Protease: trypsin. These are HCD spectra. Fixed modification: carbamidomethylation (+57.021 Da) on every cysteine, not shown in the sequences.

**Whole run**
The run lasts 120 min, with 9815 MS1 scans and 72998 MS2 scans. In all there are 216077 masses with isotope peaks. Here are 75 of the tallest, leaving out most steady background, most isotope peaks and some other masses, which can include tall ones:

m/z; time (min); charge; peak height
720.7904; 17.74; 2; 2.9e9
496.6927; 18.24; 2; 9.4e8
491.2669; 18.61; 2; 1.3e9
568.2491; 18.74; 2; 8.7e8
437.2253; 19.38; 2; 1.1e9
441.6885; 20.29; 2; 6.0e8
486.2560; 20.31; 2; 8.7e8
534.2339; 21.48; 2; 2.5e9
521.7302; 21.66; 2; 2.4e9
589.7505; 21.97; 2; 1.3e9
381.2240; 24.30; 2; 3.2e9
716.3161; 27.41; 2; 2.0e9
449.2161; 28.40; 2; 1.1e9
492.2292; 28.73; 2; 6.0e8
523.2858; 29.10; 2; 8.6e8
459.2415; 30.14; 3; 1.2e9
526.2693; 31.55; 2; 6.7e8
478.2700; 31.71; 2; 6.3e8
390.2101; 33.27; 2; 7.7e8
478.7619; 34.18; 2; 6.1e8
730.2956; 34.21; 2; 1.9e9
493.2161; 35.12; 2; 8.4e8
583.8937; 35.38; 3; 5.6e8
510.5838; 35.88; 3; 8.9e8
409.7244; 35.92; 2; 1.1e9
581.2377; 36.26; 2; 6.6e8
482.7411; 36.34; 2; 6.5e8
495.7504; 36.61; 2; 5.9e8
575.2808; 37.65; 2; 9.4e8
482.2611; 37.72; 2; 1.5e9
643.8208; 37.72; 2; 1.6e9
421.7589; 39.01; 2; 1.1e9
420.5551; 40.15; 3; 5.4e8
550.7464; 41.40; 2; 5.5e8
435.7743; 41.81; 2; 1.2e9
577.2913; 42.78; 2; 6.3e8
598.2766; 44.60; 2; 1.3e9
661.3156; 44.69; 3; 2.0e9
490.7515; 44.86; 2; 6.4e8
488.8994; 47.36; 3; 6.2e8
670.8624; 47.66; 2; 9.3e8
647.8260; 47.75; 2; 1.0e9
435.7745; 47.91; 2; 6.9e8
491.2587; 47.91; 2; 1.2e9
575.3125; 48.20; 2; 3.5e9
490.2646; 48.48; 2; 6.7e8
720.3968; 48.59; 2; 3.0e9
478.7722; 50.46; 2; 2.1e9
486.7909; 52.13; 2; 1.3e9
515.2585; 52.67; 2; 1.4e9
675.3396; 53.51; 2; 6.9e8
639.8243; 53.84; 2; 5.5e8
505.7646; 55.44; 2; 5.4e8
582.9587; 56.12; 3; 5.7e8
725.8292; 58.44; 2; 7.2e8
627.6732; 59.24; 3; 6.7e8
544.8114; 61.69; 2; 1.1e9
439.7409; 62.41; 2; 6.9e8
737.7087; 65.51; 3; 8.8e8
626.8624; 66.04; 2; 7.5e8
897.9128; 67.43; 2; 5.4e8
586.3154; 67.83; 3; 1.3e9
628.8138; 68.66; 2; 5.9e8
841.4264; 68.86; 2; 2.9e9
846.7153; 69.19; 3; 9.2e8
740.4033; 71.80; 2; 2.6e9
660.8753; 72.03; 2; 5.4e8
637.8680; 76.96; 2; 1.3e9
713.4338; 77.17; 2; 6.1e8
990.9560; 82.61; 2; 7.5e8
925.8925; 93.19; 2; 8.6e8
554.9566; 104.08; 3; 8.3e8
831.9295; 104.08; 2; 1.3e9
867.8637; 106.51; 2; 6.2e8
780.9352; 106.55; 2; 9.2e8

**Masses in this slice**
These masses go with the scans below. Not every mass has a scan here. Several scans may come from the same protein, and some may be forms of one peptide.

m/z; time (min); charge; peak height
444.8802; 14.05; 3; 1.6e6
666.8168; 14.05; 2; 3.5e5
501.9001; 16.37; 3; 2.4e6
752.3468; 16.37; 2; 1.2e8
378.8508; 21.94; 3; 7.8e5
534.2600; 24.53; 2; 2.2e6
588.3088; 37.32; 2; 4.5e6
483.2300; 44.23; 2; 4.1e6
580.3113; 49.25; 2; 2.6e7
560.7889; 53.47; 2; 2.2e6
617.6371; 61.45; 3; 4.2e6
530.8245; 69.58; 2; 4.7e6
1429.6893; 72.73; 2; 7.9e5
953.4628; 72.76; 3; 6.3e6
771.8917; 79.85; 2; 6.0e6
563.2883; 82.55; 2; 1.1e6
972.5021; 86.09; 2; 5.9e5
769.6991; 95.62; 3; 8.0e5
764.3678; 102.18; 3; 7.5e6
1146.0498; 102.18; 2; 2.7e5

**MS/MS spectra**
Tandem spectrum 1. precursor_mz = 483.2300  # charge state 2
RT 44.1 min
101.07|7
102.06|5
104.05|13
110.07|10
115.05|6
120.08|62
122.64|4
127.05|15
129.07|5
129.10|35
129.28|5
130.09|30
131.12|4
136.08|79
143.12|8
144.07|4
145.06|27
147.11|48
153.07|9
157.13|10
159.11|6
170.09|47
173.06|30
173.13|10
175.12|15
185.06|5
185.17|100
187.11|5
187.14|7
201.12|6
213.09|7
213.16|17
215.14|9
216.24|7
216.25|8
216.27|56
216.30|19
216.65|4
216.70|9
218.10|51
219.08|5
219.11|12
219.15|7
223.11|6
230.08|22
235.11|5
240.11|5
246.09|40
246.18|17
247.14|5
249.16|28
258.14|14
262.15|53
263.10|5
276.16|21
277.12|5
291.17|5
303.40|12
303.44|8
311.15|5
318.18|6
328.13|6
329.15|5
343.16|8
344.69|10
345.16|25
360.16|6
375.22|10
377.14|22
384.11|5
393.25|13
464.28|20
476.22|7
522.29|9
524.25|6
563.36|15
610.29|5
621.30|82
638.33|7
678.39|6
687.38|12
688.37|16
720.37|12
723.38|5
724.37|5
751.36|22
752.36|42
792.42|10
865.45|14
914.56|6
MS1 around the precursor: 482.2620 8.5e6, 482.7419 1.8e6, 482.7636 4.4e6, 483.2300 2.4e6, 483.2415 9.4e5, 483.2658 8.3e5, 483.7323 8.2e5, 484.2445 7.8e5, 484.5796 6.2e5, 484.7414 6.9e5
Interpretation: NMVPFDSR [0.95]
Annotation: 104.05 = imm M; 120.08 = imm F; 175.12 = y1; 218.10 = a2; 246.09 = b2; 262.15 = y2; 311.15 = y5^2; 328.13 = b3-NH3; 345.16 = b3; 360.16 = int PFD; 524.25 = y4; 621.30 = y5; 720.37 = y6
Apparently also in the isolation window: DGGGDVAFVK, charge 2, m/z 482.74; its peaks: 147.11 = y1; 173.06 = b2; 230.08 = b3; 246.18 = y2; 393.25 = y3; 464.28 = y4; 563.36 = y5

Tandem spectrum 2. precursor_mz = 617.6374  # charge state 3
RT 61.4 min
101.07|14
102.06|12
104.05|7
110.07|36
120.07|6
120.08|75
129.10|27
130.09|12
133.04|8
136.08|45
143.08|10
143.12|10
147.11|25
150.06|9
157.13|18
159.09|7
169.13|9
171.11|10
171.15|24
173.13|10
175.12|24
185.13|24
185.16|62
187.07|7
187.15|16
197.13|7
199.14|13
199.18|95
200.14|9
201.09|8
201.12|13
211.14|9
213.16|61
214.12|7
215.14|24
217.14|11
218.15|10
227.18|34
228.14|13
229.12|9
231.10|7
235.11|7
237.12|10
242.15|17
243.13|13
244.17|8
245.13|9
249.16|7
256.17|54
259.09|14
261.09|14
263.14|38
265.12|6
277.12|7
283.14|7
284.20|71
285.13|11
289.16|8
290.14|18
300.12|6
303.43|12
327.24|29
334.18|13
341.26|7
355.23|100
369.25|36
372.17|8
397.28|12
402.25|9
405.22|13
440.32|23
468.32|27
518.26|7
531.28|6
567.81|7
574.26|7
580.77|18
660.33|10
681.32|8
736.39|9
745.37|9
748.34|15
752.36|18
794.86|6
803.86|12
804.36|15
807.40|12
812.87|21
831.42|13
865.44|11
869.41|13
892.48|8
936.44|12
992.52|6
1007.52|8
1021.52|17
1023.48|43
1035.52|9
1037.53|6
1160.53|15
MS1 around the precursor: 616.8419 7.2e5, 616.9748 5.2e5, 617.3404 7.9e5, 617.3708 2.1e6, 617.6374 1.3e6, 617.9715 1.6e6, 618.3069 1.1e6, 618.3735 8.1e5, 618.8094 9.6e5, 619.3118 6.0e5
Interpretation: ILETSFHSEFEEINR [0.99]
Annotation: 102.06 = imm E; 110.07 = imm H; 120.08 = imm F; 175.12 = y1; 199.18 = a2; 227.18 = b2; 289.16 = y2; 402.25 = y3; 531.28 = y4; 580.77 = y9^2; 660.33 = y5; 748.34 = y12^2; 803.86 = y13-H2O^2; 804.36 = y13-H2O^2 isotope; 807.40 = y6; 812.87 = y13^2; 869.41 = y14^2; 936.44 = y7; 1023.48 = y8; 1160.53 = y9

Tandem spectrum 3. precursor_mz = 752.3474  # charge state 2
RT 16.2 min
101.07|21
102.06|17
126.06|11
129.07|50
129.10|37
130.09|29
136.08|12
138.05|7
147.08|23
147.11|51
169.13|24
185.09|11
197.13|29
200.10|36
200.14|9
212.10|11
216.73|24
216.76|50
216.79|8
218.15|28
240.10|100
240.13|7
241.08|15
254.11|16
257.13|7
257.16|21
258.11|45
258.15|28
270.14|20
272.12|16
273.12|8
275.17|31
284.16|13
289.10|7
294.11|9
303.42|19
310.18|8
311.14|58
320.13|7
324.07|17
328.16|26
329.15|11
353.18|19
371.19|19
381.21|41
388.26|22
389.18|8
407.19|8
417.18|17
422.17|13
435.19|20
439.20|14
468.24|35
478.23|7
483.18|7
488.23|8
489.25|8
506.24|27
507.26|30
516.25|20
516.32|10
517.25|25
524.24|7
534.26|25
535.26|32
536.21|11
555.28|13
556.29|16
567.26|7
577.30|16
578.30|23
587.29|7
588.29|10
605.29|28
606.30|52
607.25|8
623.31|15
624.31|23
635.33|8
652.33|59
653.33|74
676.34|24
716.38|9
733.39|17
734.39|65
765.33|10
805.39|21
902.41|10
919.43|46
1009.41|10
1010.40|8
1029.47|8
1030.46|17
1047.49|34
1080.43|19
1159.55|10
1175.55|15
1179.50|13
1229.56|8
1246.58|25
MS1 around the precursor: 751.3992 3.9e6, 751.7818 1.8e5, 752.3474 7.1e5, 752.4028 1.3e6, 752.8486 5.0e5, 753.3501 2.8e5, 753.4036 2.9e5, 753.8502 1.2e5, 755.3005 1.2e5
Interpretation: EQAQQNECQIQK [0.99]
Annotation: 101.07 = imm Q; 102.06 = a1; 129.10 = y1-H2O; 130.09 = y1-NH3; 147.11 = y1; 240.10 = b2-H2O; 241.08 = b2-NH3; 257.16 = y2-H2O; 258.11 = b2; 258.15 = y2-NH3; 275.17 = y2; 311.14 = b3-H2O; 328.16 = int QAQ; 329.15 = b3; 388.26 = y3; 439.20 = b4-H2O; 524.24 = y8^2; 676.34 = y5; 805.39 = y6; 902.41 = y7-NH3; 919.43 = y7; 1029.47 = y8-H2O; 1030.46 = y8-NH3; 1047.49 = y8; 1175.55 = y9; 1229.56 = y10-NH3; 1246.58 = y10

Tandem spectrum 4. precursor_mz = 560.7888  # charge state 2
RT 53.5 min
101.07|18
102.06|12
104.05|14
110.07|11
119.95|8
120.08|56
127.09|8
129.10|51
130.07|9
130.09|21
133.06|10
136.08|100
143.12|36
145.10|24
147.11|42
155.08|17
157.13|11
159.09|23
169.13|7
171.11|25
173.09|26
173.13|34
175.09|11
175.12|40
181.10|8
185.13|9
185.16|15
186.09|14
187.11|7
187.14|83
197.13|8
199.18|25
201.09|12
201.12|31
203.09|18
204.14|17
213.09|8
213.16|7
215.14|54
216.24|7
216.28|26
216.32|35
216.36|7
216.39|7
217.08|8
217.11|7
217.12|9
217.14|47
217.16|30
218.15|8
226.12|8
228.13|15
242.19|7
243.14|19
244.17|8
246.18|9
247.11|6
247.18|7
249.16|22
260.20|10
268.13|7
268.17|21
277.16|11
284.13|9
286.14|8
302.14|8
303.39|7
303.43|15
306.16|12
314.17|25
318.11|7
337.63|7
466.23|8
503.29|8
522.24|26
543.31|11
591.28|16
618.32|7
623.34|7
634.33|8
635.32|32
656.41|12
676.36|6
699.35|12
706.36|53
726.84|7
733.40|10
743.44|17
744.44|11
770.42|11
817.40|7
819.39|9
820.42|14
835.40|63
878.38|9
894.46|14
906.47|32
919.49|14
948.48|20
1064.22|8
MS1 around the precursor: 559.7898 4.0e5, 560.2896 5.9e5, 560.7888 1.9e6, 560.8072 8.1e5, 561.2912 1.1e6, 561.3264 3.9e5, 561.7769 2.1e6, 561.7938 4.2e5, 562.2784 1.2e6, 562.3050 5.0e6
Interpretation: ATIEALSEMR [0.99]
Annotation: 102.06 = imm E; 104.05 = imm M; 145.10 = a2; 155.08 = b2-H2O; 173.09 = b2; 175.12 = y1; 268.17 = b3-H2O; 306.16 = y2; 466.23 = y8-NH3^2; 522.24 = y4; 635.32 = y5; 706.36 = y6; 817.40 = y7-H2O; 835.40 = y7; 948.48 = y8

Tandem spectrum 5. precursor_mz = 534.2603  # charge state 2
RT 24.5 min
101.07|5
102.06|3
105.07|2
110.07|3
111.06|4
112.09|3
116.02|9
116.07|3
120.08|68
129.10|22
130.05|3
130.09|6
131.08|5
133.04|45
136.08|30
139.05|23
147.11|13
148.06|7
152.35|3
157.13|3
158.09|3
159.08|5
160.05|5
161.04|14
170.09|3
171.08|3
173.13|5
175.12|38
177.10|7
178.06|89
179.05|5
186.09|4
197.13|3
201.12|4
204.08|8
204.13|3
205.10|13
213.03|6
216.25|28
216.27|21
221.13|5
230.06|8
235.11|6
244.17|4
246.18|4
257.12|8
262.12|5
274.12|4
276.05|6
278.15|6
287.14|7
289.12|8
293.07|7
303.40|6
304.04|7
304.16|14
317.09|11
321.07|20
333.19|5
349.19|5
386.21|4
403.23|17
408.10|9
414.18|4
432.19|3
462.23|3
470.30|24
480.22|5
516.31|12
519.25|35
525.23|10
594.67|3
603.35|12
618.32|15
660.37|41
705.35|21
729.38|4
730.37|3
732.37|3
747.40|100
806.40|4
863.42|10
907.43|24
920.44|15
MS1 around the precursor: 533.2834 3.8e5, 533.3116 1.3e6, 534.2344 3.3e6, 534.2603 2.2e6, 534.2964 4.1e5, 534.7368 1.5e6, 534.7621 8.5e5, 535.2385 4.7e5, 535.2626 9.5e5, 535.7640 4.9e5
Interpretation: FGGTSVGSAQ(+0.98)R [0.99]
Annotation: 112.09 = imm R-NH3; 120.08 = imm F; 158.09 = y1-NH3; 175.12 = y1; 177.10 = a2; 205.10 = b2; 262.12 = b3; 287.14 = y2-NH3; 304.16 = y2; 432.19 = b5-H2O; 462.23 = y4; 519.25 = y5; 618.32 = y6; 705.35 = y7; 806.40 = y8; 863.42 = y9; 920.44 = y10

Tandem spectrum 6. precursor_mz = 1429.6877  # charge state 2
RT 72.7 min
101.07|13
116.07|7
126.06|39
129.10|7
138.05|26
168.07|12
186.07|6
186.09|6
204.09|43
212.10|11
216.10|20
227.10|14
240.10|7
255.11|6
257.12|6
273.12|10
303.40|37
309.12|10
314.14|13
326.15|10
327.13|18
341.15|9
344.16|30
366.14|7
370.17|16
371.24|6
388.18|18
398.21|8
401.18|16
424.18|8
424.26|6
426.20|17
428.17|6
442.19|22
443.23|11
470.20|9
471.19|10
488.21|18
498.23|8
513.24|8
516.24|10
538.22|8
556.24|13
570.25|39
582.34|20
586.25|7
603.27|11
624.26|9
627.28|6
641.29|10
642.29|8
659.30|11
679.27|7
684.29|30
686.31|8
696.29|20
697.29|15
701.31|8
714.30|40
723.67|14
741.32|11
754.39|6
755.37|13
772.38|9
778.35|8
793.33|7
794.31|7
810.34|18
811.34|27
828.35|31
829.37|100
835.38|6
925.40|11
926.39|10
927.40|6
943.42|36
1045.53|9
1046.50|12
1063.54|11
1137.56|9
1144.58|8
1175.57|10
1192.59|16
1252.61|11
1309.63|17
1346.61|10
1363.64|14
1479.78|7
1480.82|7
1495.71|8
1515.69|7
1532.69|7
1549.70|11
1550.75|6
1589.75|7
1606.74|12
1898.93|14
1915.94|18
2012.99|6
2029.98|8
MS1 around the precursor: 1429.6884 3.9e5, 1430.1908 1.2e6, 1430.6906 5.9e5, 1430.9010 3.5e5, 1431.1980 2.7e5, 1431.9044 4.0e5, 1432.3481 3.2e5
Interpretation: QSQVSELKYEGNWGPLVNPESQQGSP [0.99]
Annotation: 101.07 = a1; 116.07 = y1; 212.10 = int NP; 216.10 = b2; 227.10 = int PE; 255.11 = int QGS-H2O; 257.12 = int QQ; 273.12 = int QGS; 314.14 = int PES; 326.15 = b3-H2O; 327.13 = b3-NH3; 341.15 = int NPE; 344.16 = b3; 370.17 = y4-H2O; 388.18 = y4; 401.18 = int SQQG; 424.26 = int PLVN; 426.20 = b4-NH3; 428.17 = int NPES; 442.19 = int PESQ; 443.23 = b4; 498.23 = y5-H2O; 513.24 = b5-NH3; 516.24 = y5; 570.25 = int PESQQ; 586.25 = y6-NH3; 603.27 = y6; 641.29 = b6-H2O; 642.29 = b6-NH3; 659.30 = b6; 714.30 = y7-H2O; 754.39 = b7-H2O; 755.37 = b7-NH3; 772.38 = b7; 811.34 = y8-H2O; 829.37 = y8; 925.40 = y9-H2O; 926.39 = y9-NH3; 943.42 = y9; 1045.53 = b9-H2O; 1046.50 = b9-NH3; 1063.54 = b9; 1137.56 = y11-H2O; 1175.57 = b10-NH3; 1192.59 = b10; 1252.61 = y12; 1309.63 = y13; 1346.61 = b12-NH3; 1363.64 = b12; 1495.71 = y14; 1532.69 = b13-NH3; 1549.70 = b13; 1589.75 = b14-NH3; 1606.74 = b14; 1898.93 = b17-NH3; 1915.94 = b17; 2012.99 = b18-NH3; 2029.98 = b18

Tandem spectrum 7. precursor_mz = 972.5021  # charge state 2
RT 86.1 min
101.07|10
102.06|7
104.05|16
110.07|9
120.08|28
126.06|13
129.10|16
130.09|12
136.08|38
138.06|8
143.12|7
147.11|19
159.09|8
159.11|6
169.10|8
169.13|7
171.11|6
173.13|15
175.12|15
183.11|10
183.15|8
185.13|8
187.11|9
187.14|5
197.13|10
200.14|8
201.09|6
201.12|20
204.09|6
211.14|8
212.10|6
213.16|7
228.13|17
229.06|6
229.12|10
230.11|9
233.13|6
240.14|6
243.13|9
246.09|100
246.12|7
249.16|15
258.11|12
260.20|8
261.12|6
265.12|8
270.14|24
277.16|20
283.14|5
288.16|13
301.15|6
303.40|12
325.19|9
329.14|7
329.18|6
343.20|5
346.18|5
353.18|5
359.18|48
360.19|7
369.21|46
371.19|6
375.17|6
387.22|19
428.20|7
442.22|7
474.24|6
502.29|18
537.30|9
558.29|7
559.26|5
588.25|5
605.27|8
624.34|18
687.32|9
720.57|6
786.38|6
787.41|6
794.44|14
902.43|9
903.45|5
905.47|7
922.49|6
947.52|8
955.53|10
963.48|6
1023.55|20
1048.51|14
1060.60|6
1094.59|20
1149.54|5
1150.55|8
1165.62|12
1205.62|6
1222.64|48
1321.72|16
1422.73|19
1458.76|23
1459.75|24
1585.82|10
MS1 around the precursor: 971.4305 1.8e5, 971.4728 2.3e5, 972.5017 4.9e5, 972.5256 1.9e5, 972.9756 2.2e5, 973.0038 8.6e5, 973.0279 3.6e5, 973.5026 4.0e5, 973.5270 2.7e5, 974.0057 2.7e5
Interpretation: MNIYTVGAATQGLSNYLK [0.99]
Annotation: 101.07 = imm Q; 104.05 = imm M; 129.10 = y1-H2O; 130.09 = y1-NH3; 136.08 = imm Y; 147.11 = y1; 228.13 = int VGA; 229.06 = b2-NH3; 246.09 = b2; 260.20 = y2; 283.14 = int ATQ-H2O; 301.15 = int ATQ; 329.18 = int TVGA; 359.18 = b3; 537.30 = y4; 605.27 = b5-H2O; 624.34 = y5; 794.44 = y7; 903.45 = b9-H2O; 905.47 = y8-NH3; 922.49 = y8; 963.48 = p-H2O^2; 1023.55 = y9; 1094.59 = y10; 1150.55 = b11; 1165.62 = y11; 1205.62 = y12-NH3; 1222.64 = y12; 1321.72 = y13; 1422.73 = y14; 1585.82 = y15

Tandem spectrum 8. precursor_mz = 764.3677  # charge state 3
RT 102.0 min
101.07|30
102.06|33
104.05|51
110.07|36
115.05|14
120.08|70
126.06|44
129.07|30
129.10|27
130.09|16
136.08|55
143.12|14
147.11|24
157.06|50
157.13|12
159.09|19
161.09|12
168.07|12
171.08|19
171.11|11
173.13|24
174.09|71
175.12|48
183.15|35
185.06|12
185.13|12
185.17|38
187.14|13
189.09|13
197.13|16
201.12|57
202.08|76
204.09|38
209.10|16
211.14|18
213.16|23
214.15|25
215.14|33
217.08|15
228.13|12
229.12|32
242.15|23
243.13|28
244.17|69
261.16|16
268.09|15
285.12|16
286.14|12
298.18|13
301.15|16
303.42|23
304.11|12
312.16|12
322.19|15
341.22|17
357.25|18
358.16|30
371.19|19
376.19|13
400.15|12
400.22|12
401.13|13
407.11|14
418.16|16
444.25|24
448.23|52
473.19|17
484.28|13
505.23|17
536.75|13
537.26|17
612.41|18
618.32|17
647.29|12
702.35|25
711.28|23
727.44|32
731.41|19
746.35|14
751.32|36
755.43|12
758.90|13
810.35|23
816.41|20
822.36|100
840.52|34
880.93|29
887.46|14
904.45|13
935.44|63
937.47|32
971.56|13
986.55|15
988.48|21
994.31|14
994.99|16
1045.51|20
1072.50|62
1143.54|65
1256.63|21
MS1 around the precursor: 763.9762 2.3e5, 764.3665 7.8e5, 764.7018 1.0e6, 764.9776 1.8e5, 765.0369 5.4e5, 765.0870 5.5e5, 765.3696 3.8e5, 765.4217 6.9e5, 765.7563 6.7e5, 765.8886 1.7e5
Interpretation: NSTDLEDIFIAHIAGMDAMAR [0.99]
Annotation: 102.06 = imm E; 104.05 = imm M; 110.07 = imm H; 120.08 = imm F; 174.09 = a2; 175.12 = y1; 185.06 = b2-NH3; 202.08 = b2; 242.15 = int IAG; 285.12 = b3-H2O; 304.11 = int STD; 322.19 = int IAH; 358.16 = int DLE; 376.19 = int DIF; 400.15 = b4-H2O; 401.13 = b4-NH3; 418.16 = b4; 448.23 = y4; 473.19 = int DLED; 505.23 = int EDIF; 536.75 = y10^2; 537.26 = y10^2 isotope; 702.35 = y13^2; 751.32 = y7; 758.90 = y14^2; 816.41 = y15^2; 822.36 = y8; 880.93 = y16^2; 935.44 = y9; 937.47 = y17^2; 994.99 = y18^2; 1045.51 = y19^2; 1072.50 = y10; 1143.54 = y11; 1256.63 = y12

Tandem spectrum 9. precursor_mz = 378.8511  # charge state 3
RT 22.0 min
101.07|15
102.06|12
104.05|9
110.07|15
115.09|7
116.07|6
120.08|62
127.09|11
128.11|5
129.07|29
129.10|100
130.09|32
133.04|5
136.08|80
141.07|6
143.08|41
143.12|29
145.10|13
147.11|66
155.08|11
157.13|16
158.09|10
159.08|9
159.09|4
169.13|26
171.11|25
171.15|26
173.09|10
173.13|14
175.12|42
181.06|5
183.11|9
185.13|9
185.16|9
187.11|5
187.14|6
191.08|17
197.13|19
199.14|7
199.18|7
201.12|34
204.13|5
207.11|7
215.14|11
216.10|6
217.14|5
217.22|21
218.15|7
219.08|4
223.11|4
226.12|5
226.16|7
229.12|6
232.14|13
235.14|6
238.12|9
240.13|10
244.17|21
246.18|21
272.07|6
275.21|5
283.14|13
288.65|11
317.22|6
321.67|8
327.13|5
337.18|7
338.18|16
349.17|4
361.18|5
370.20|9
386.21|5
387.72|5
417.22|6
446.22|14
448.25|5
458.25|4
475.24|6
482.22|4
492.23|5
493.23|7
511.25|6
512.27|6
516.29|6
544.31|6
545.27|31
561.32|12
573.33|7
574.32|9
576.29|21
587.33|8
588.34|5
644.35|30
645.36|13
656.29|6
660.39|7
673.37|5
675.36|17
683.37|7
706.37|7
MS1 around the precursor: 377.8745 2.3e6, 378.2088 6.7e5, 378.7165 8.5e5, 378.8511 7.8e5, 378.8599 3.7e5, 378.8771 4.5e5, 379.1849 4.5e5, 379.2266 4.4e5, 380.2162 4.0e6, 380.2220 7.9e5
Interpretation: ECAVVTHYR [0.99]
Annotation: 102.06 = a1; 110.07 = imm H; 133.04 = imm C(cam); 136.08 = imm Y; 158.09 = y1-NH3; 175.12 = y1; 238.12 = y3^2; 272.07 = b2-H2O; 288.65 = y4^2; 338.18 = y2; 387.72 = y6^2; 475.24 = y3; 576.29 = y4; 675.36 = y5

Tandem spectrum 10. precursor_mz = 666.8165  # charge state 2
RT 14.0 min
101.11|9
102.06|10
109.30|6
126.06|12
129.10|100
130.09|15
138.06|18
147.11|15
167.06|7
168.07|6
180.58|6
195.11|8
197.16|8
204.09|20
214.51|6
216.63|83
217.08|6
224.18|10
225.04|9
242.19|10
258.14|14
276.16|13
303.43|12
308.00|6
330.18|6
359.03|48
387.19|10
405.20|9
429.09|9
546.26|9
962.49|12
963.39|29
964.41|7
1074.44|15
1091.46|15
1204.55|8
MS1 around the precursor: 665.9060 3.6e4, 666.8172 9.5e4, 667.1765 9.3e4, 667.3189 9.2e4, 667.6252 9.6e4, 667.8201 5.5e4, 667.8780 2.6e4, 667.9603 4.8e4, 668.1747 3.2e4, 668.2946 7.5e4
Interpretation: KLQGENEEEEK [0.95]
Annotation: 101.11 = a1; 102.06 = imm E; 129.10 = y1-H2O; 130.09 = y1-NH3; 147.11 = y1; 224.18 = b2-H2O; 242.19 = b2; 258.14 = y2-H2O; 276.16 = y2; 387.19 = y3-H2O; 405.20 = y3; 963.39 = y8; 1074.44 = y9-NH3; 1091.46 = y9; 1204.55 = y10

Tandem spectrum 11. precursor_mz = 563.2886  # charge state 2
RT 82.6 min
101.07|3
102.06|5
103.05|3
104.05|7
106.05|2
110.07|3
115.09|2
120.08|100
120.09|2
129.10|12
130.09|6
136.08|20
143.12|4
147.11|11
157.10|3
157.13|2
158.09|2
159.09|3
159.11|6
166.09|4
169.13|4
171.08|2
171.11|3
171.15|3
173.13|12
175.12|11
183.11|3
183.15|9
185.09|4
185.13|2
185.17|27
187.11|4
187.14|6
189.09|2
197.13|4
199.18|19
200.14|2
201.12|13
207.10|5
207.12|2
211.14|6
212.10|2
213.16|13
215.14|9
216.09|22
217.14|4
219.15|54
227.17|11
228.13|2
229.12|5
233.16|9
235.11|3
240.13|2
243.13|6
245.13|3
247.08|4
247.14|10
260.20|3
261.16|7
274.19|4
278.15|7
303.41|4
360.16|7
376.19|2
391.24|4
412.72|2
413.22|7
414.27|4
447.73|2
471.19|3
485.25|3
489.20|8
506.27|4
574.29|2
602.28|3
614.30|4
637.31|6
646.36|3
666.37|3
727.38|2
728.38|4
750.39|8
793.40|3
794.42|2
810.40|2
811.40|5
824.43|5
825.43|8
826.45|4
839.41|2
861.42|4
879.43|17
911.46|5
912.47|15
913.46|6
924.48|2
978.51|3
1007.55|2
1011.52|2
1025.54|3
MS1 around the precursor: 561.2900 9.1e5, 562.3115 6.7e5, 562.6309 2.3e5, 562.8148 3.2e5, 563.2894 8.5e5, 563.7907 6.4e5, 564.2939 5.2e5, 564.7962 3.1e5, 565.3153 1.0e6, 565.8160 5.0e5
Interpretation: FVELMDIMK [0.99]
Annotation: 102.06 = imm E; 104.05 = imm M; 120.08 = imm F; 129.10 = y1-H2O; 130.09 = y1-NH3; 147.11 = y1; 219.15 = a2; 247.14 = b2; 278.15 = y2; 360.16 = int LMD; 376.19 = b3; 391.24 = y3; 489.20 = int ELMD; 506.27 = y4; 637.31 = y5; 750.39 = y6; 861.42 = y7-H2O; 879.43 = y7; 978.51 = y8
Apparently also in the isolation window: VLSPLEYFR, charge 2, m/z 562.31; its peaks: 175.12 = y1; 213.16 = b2; 485.25 = y3; 614.30 = y4; 727.38 = y5; 824.43 = y6; 911.46 = y7

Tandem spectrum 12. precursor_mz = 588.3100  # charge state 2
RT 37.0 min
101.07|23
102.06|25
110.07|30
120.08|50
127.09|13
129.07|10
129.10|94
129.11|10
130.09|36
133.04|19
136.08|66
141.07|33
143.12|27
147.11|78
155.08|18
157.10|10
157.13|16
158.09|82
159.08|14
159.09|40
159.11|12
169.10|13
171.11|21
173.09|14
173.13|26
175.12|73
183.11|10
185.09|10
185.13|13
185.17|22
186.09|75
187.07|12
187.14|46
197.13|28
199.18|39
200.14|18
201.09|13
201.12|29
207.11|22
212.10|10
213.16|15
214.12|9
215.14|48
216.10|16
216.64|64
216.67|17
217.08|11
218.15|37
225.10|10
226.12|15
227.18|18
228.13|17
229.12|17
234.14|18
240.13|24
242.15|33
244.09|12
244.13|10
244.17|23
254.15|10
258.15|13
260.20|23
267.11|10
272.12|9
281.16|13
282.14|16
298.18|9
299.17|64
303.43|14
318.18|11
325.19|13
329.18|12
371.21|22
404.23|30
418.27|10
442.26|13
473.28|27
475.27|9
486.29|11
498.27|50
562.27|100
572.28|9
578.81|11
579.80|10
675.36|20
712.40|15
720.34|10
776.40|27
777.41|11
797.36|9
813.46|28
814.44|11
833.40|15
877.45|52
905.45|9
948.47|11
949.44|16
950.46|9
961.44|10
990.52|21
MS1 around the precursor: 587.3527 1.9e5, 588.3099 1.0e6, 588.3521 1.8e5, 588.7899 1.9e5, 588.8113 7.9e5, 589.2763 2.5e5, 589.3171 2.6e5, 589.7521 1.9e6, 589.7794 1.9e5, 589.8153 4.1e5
Interpretation: NALTTLPM(+15.99)GGGK [0.99]
Annotation: 129.10 = y1-H2O; 130.09 = y1-NH3; 147.11 = y1; 158.09 = a2; 186.09 = b2; 244.13 = y3-NH3; 281.16 = b3-H2O; 282.14 = b3-NH3; 299.17 = b3; 318.18 = y4; 498.27 = y6-CH4SO; 562.27 = y6; 579.80 = p-NH3^2; 675.36 = y7; 712.40 = y8-CH4SO; 776.40 = y8; 877.45 = y9; 990.52 = y10

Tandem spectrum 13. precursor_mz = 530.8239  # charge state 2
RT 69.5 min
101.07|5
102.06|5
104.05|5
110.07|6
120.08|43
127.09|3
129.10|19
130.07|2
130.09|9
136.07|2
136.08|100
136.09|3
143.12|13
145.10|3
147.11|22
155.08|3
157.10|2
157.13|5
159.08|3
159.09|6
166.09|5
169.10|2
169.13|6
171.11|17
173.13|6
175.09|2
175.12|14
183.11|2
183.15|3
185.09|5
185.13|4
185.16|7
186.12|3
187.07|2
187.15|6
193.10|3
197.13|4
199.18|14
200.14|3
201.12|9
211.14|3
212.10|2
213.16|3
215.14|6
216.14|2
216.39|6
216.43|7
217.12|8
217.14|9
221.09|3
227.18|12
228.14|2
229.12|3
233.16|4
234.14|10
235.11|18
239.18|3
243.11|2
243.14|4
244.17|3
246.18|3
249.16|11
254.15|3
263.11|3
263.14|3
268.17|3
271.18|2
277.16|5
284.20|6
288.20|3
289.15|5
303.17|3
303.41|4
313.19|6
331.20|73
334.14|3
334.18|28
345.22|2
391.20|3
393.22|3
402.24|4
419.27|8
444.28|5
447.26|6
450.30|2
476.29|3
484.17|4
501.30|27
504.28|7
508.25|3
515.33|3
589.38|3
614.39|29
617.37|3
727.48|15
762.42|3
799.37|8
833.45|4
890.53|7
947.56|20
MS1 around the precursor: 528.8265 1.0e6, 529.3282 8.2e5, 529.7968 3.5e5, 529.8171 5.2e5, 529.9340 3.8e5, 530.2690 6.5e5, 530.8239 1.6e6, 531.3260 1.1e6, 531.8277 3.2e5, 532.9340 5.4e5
Interpretation: LGYGLLVTPK [0.99]
Annotation: 129.10 = y1-H2O; 130.09 = y1-NH3; 136.08 = imm Y; 143.12 = a2; 147.11 = y1; 171.11 = b2; 244.17 = y2; 284.20 = int GLL; 334.18 = b3; 391.20 = b4; 444.28 = y4; 447.26 = int YGLL; 476.29 = a5; 504.28 = b5; 617.37 = b6; 727.48 = y7; 890.53 = y8; 947.56 = y9

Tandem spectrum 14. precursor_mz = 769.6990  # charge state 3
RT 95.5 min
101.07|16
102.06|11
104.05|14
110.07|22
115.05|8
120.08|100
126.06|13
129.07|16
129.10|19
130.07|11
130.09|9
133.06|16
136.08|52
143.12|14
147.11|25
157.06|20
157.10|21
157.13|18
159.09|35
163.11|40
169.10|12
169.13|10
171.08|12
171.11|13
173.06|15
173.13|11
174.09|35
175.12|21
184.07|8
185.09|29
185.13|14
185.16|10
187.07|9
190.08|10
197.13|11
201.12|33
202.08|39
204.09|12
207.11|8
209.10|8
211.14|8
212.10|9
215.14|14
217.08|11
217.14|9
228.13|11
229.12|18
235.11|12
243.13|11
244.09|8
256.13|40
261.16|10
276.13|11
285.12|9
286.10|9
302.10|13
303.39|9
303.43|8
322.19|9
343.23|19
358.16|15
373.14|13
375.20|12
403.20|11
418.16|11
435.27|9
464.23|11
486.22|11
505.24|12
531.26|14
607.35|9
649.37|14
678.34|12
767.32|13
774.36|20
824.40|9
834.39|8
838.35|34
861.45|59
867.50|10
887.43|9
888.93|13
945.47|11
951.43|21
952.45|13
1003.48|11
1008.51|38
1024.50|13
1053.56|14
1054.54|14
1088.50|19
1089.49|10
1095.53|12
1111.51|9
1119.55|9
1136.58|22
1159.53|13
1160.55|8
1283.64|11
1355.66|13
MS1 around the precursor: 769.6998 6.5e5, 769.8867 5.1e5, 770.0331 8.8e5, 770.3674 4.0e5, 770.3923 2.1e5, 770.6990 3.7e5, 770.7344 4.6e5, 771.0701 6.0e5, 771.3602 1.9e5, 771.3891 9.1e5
Against scan 8, this peptide measures about 15.99 Da heavier. Recurring here: scan 8's b2, b4 and y1. Shifted by that mass: that scan's y4 to 464.23, y7 to 767.32, y8 to 838.35, y9 to 951.43, y10 to 1088.50.
Interpretation: NSTDLEDIFIAHIAGMDAM(+15.99)AR [0.90] / NSTDLEDIFIAHIAGM(+15.99)DAMAR [0.05]
Same sequence; the site is what is uncertain.
Annotation (best match): 102.06 = imm E; 104.05 = imm M; 110.07 = imm H; 120.08 = imm F; 174.09 = a2; 175.12 = y1; 184.07 = b2-H2O; 202.08 = b2; 285.12 = b3-H2O; 286.10 = b3-NH3; 322.19 = int IAH; 418.16 = b4; 435.27 = int IAHI; 464.23 = y4; 767.32 = y7; 774.36 = y8-CH4SO; 824.40 = y15^2; 838.35 = y8; 888.93 = y16^2; 945.47 = y17^2; 951.43 = y9; 1024.50 = y10-CH4SO; 1088.50 = y10; 1095.53 = y11-CH4SO; 1159.53 = y11

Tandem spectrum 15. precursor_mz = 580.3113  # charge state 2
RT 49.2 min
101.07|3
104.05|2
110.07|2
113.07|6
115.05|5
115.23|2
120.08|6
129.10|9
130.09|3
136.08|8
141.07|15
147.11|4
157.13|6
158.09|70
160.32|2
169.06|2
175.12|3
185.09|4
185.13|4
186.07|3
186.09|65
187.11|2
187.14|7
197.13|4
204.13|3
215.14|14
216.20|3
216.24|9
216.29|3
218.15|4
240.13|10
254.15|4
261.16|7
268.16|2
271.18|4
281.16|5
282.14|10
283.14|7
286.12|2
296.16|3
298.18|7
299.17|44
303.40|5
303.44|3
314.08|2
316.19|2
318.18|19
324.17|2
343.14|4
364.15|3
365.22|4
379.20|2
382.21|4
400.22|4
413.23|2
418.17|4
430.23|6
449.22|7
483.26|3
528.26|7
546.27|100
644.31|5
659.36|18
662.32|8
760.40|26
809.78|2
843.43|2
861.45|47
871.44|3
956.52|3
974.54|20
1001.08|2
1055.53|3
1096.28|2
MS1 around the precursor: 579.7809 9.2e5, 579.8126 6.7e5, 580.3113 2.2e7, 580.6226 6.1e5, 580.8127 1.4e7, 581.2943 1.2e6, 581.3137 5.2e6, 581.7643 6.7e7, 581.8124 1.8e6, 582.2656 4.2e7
Compared with scan 12, the neutral mass is about 16.00 Da lighter. Recurring here: scan 12's b2, b3, y1 and y4. Moved by the same mass: that scan's y6 to 546.27, y7 to 659.36, y8 to 760.40, y9 to 861.45, y10 to 974.54.
Interpretation: NALTTLPMGGGK [0.99]
Annotation: 104.05 = imm M; 115.05 = int GG; 129.10 = y1-H2O; 130.09 = y1-NH3; 147.11 = y1; 157.13 = int AL-CO; 158.09 = a2; 169.06 = b2-NH3; 185.13 = int AL; 186.09 = b2; 187.11 = y2-NH3; 187.14 = int LT-CO; 197.13 = int LT-H2O; 204.13 = y2; 215.14 = int LT; 261.16 = y3; 271.18 = a3; 281.16 = b3-H2O; 282.14 = b3-NH3; 286.12 = int PMG; 298.18 = int LTT-H2O; 299.17 = b3; 316.19 = int LTT; 318.18 = y4; 343.14 = int PMGG; 382.21 = b4-H2O; 400.22 = b4; 449.22 = y5; 483.26 = b5-H2O; 546.27 = y6; 659.36 = y7; 760.40 = y8; 843.43 = y9-H2O; 861.45 = y9; 956.52 = y10-H2O; 974.54 = y10

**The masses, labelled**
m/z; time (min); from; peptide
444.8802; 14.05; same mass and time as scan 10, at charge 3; KLQGENEEEEK
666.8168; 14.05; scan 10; KLQGENEEEEK
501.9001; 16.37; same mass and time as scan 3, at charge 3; EQAQQNECQIQK
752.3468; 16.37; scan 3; EQAQQNECQIQK
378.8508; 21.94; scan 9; ECAVVTHYR
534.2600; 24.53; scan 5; FGGTSVGSAQ(+0.98)R
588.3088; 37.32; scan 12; NALTTLPM(+15.99)GGGK
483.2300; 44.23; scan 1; NMVPFDSR
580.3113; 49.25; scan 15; NALTTLPMGGGK
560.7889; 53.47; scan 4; ATIEALSEMR
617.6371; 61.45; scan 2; ILETSFHSEFEEINR
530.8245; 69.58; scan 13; LGYGLLVTPK
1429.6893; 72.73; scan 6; QSQVSELKYEGNWGPLVNPESQQGSP
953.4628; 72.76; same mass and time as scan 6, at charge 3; QSQVSELKYEGNWGPLVNPESQQGSP
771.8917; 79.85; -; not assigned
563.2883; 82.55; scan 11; FVELMDIMK
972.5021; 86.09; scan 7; MNIYTVGAATQGLSNYLK
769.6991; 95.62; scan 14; NSTDLEDIFIAHIAGMDAM(+15.99)AR (site uncertain)
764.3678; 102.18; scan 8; NSTDLEDIFIAHIAGMDAMAR
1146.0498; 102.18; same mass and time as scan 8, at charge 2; NSTDLEDIFIAHIAGMDAMAR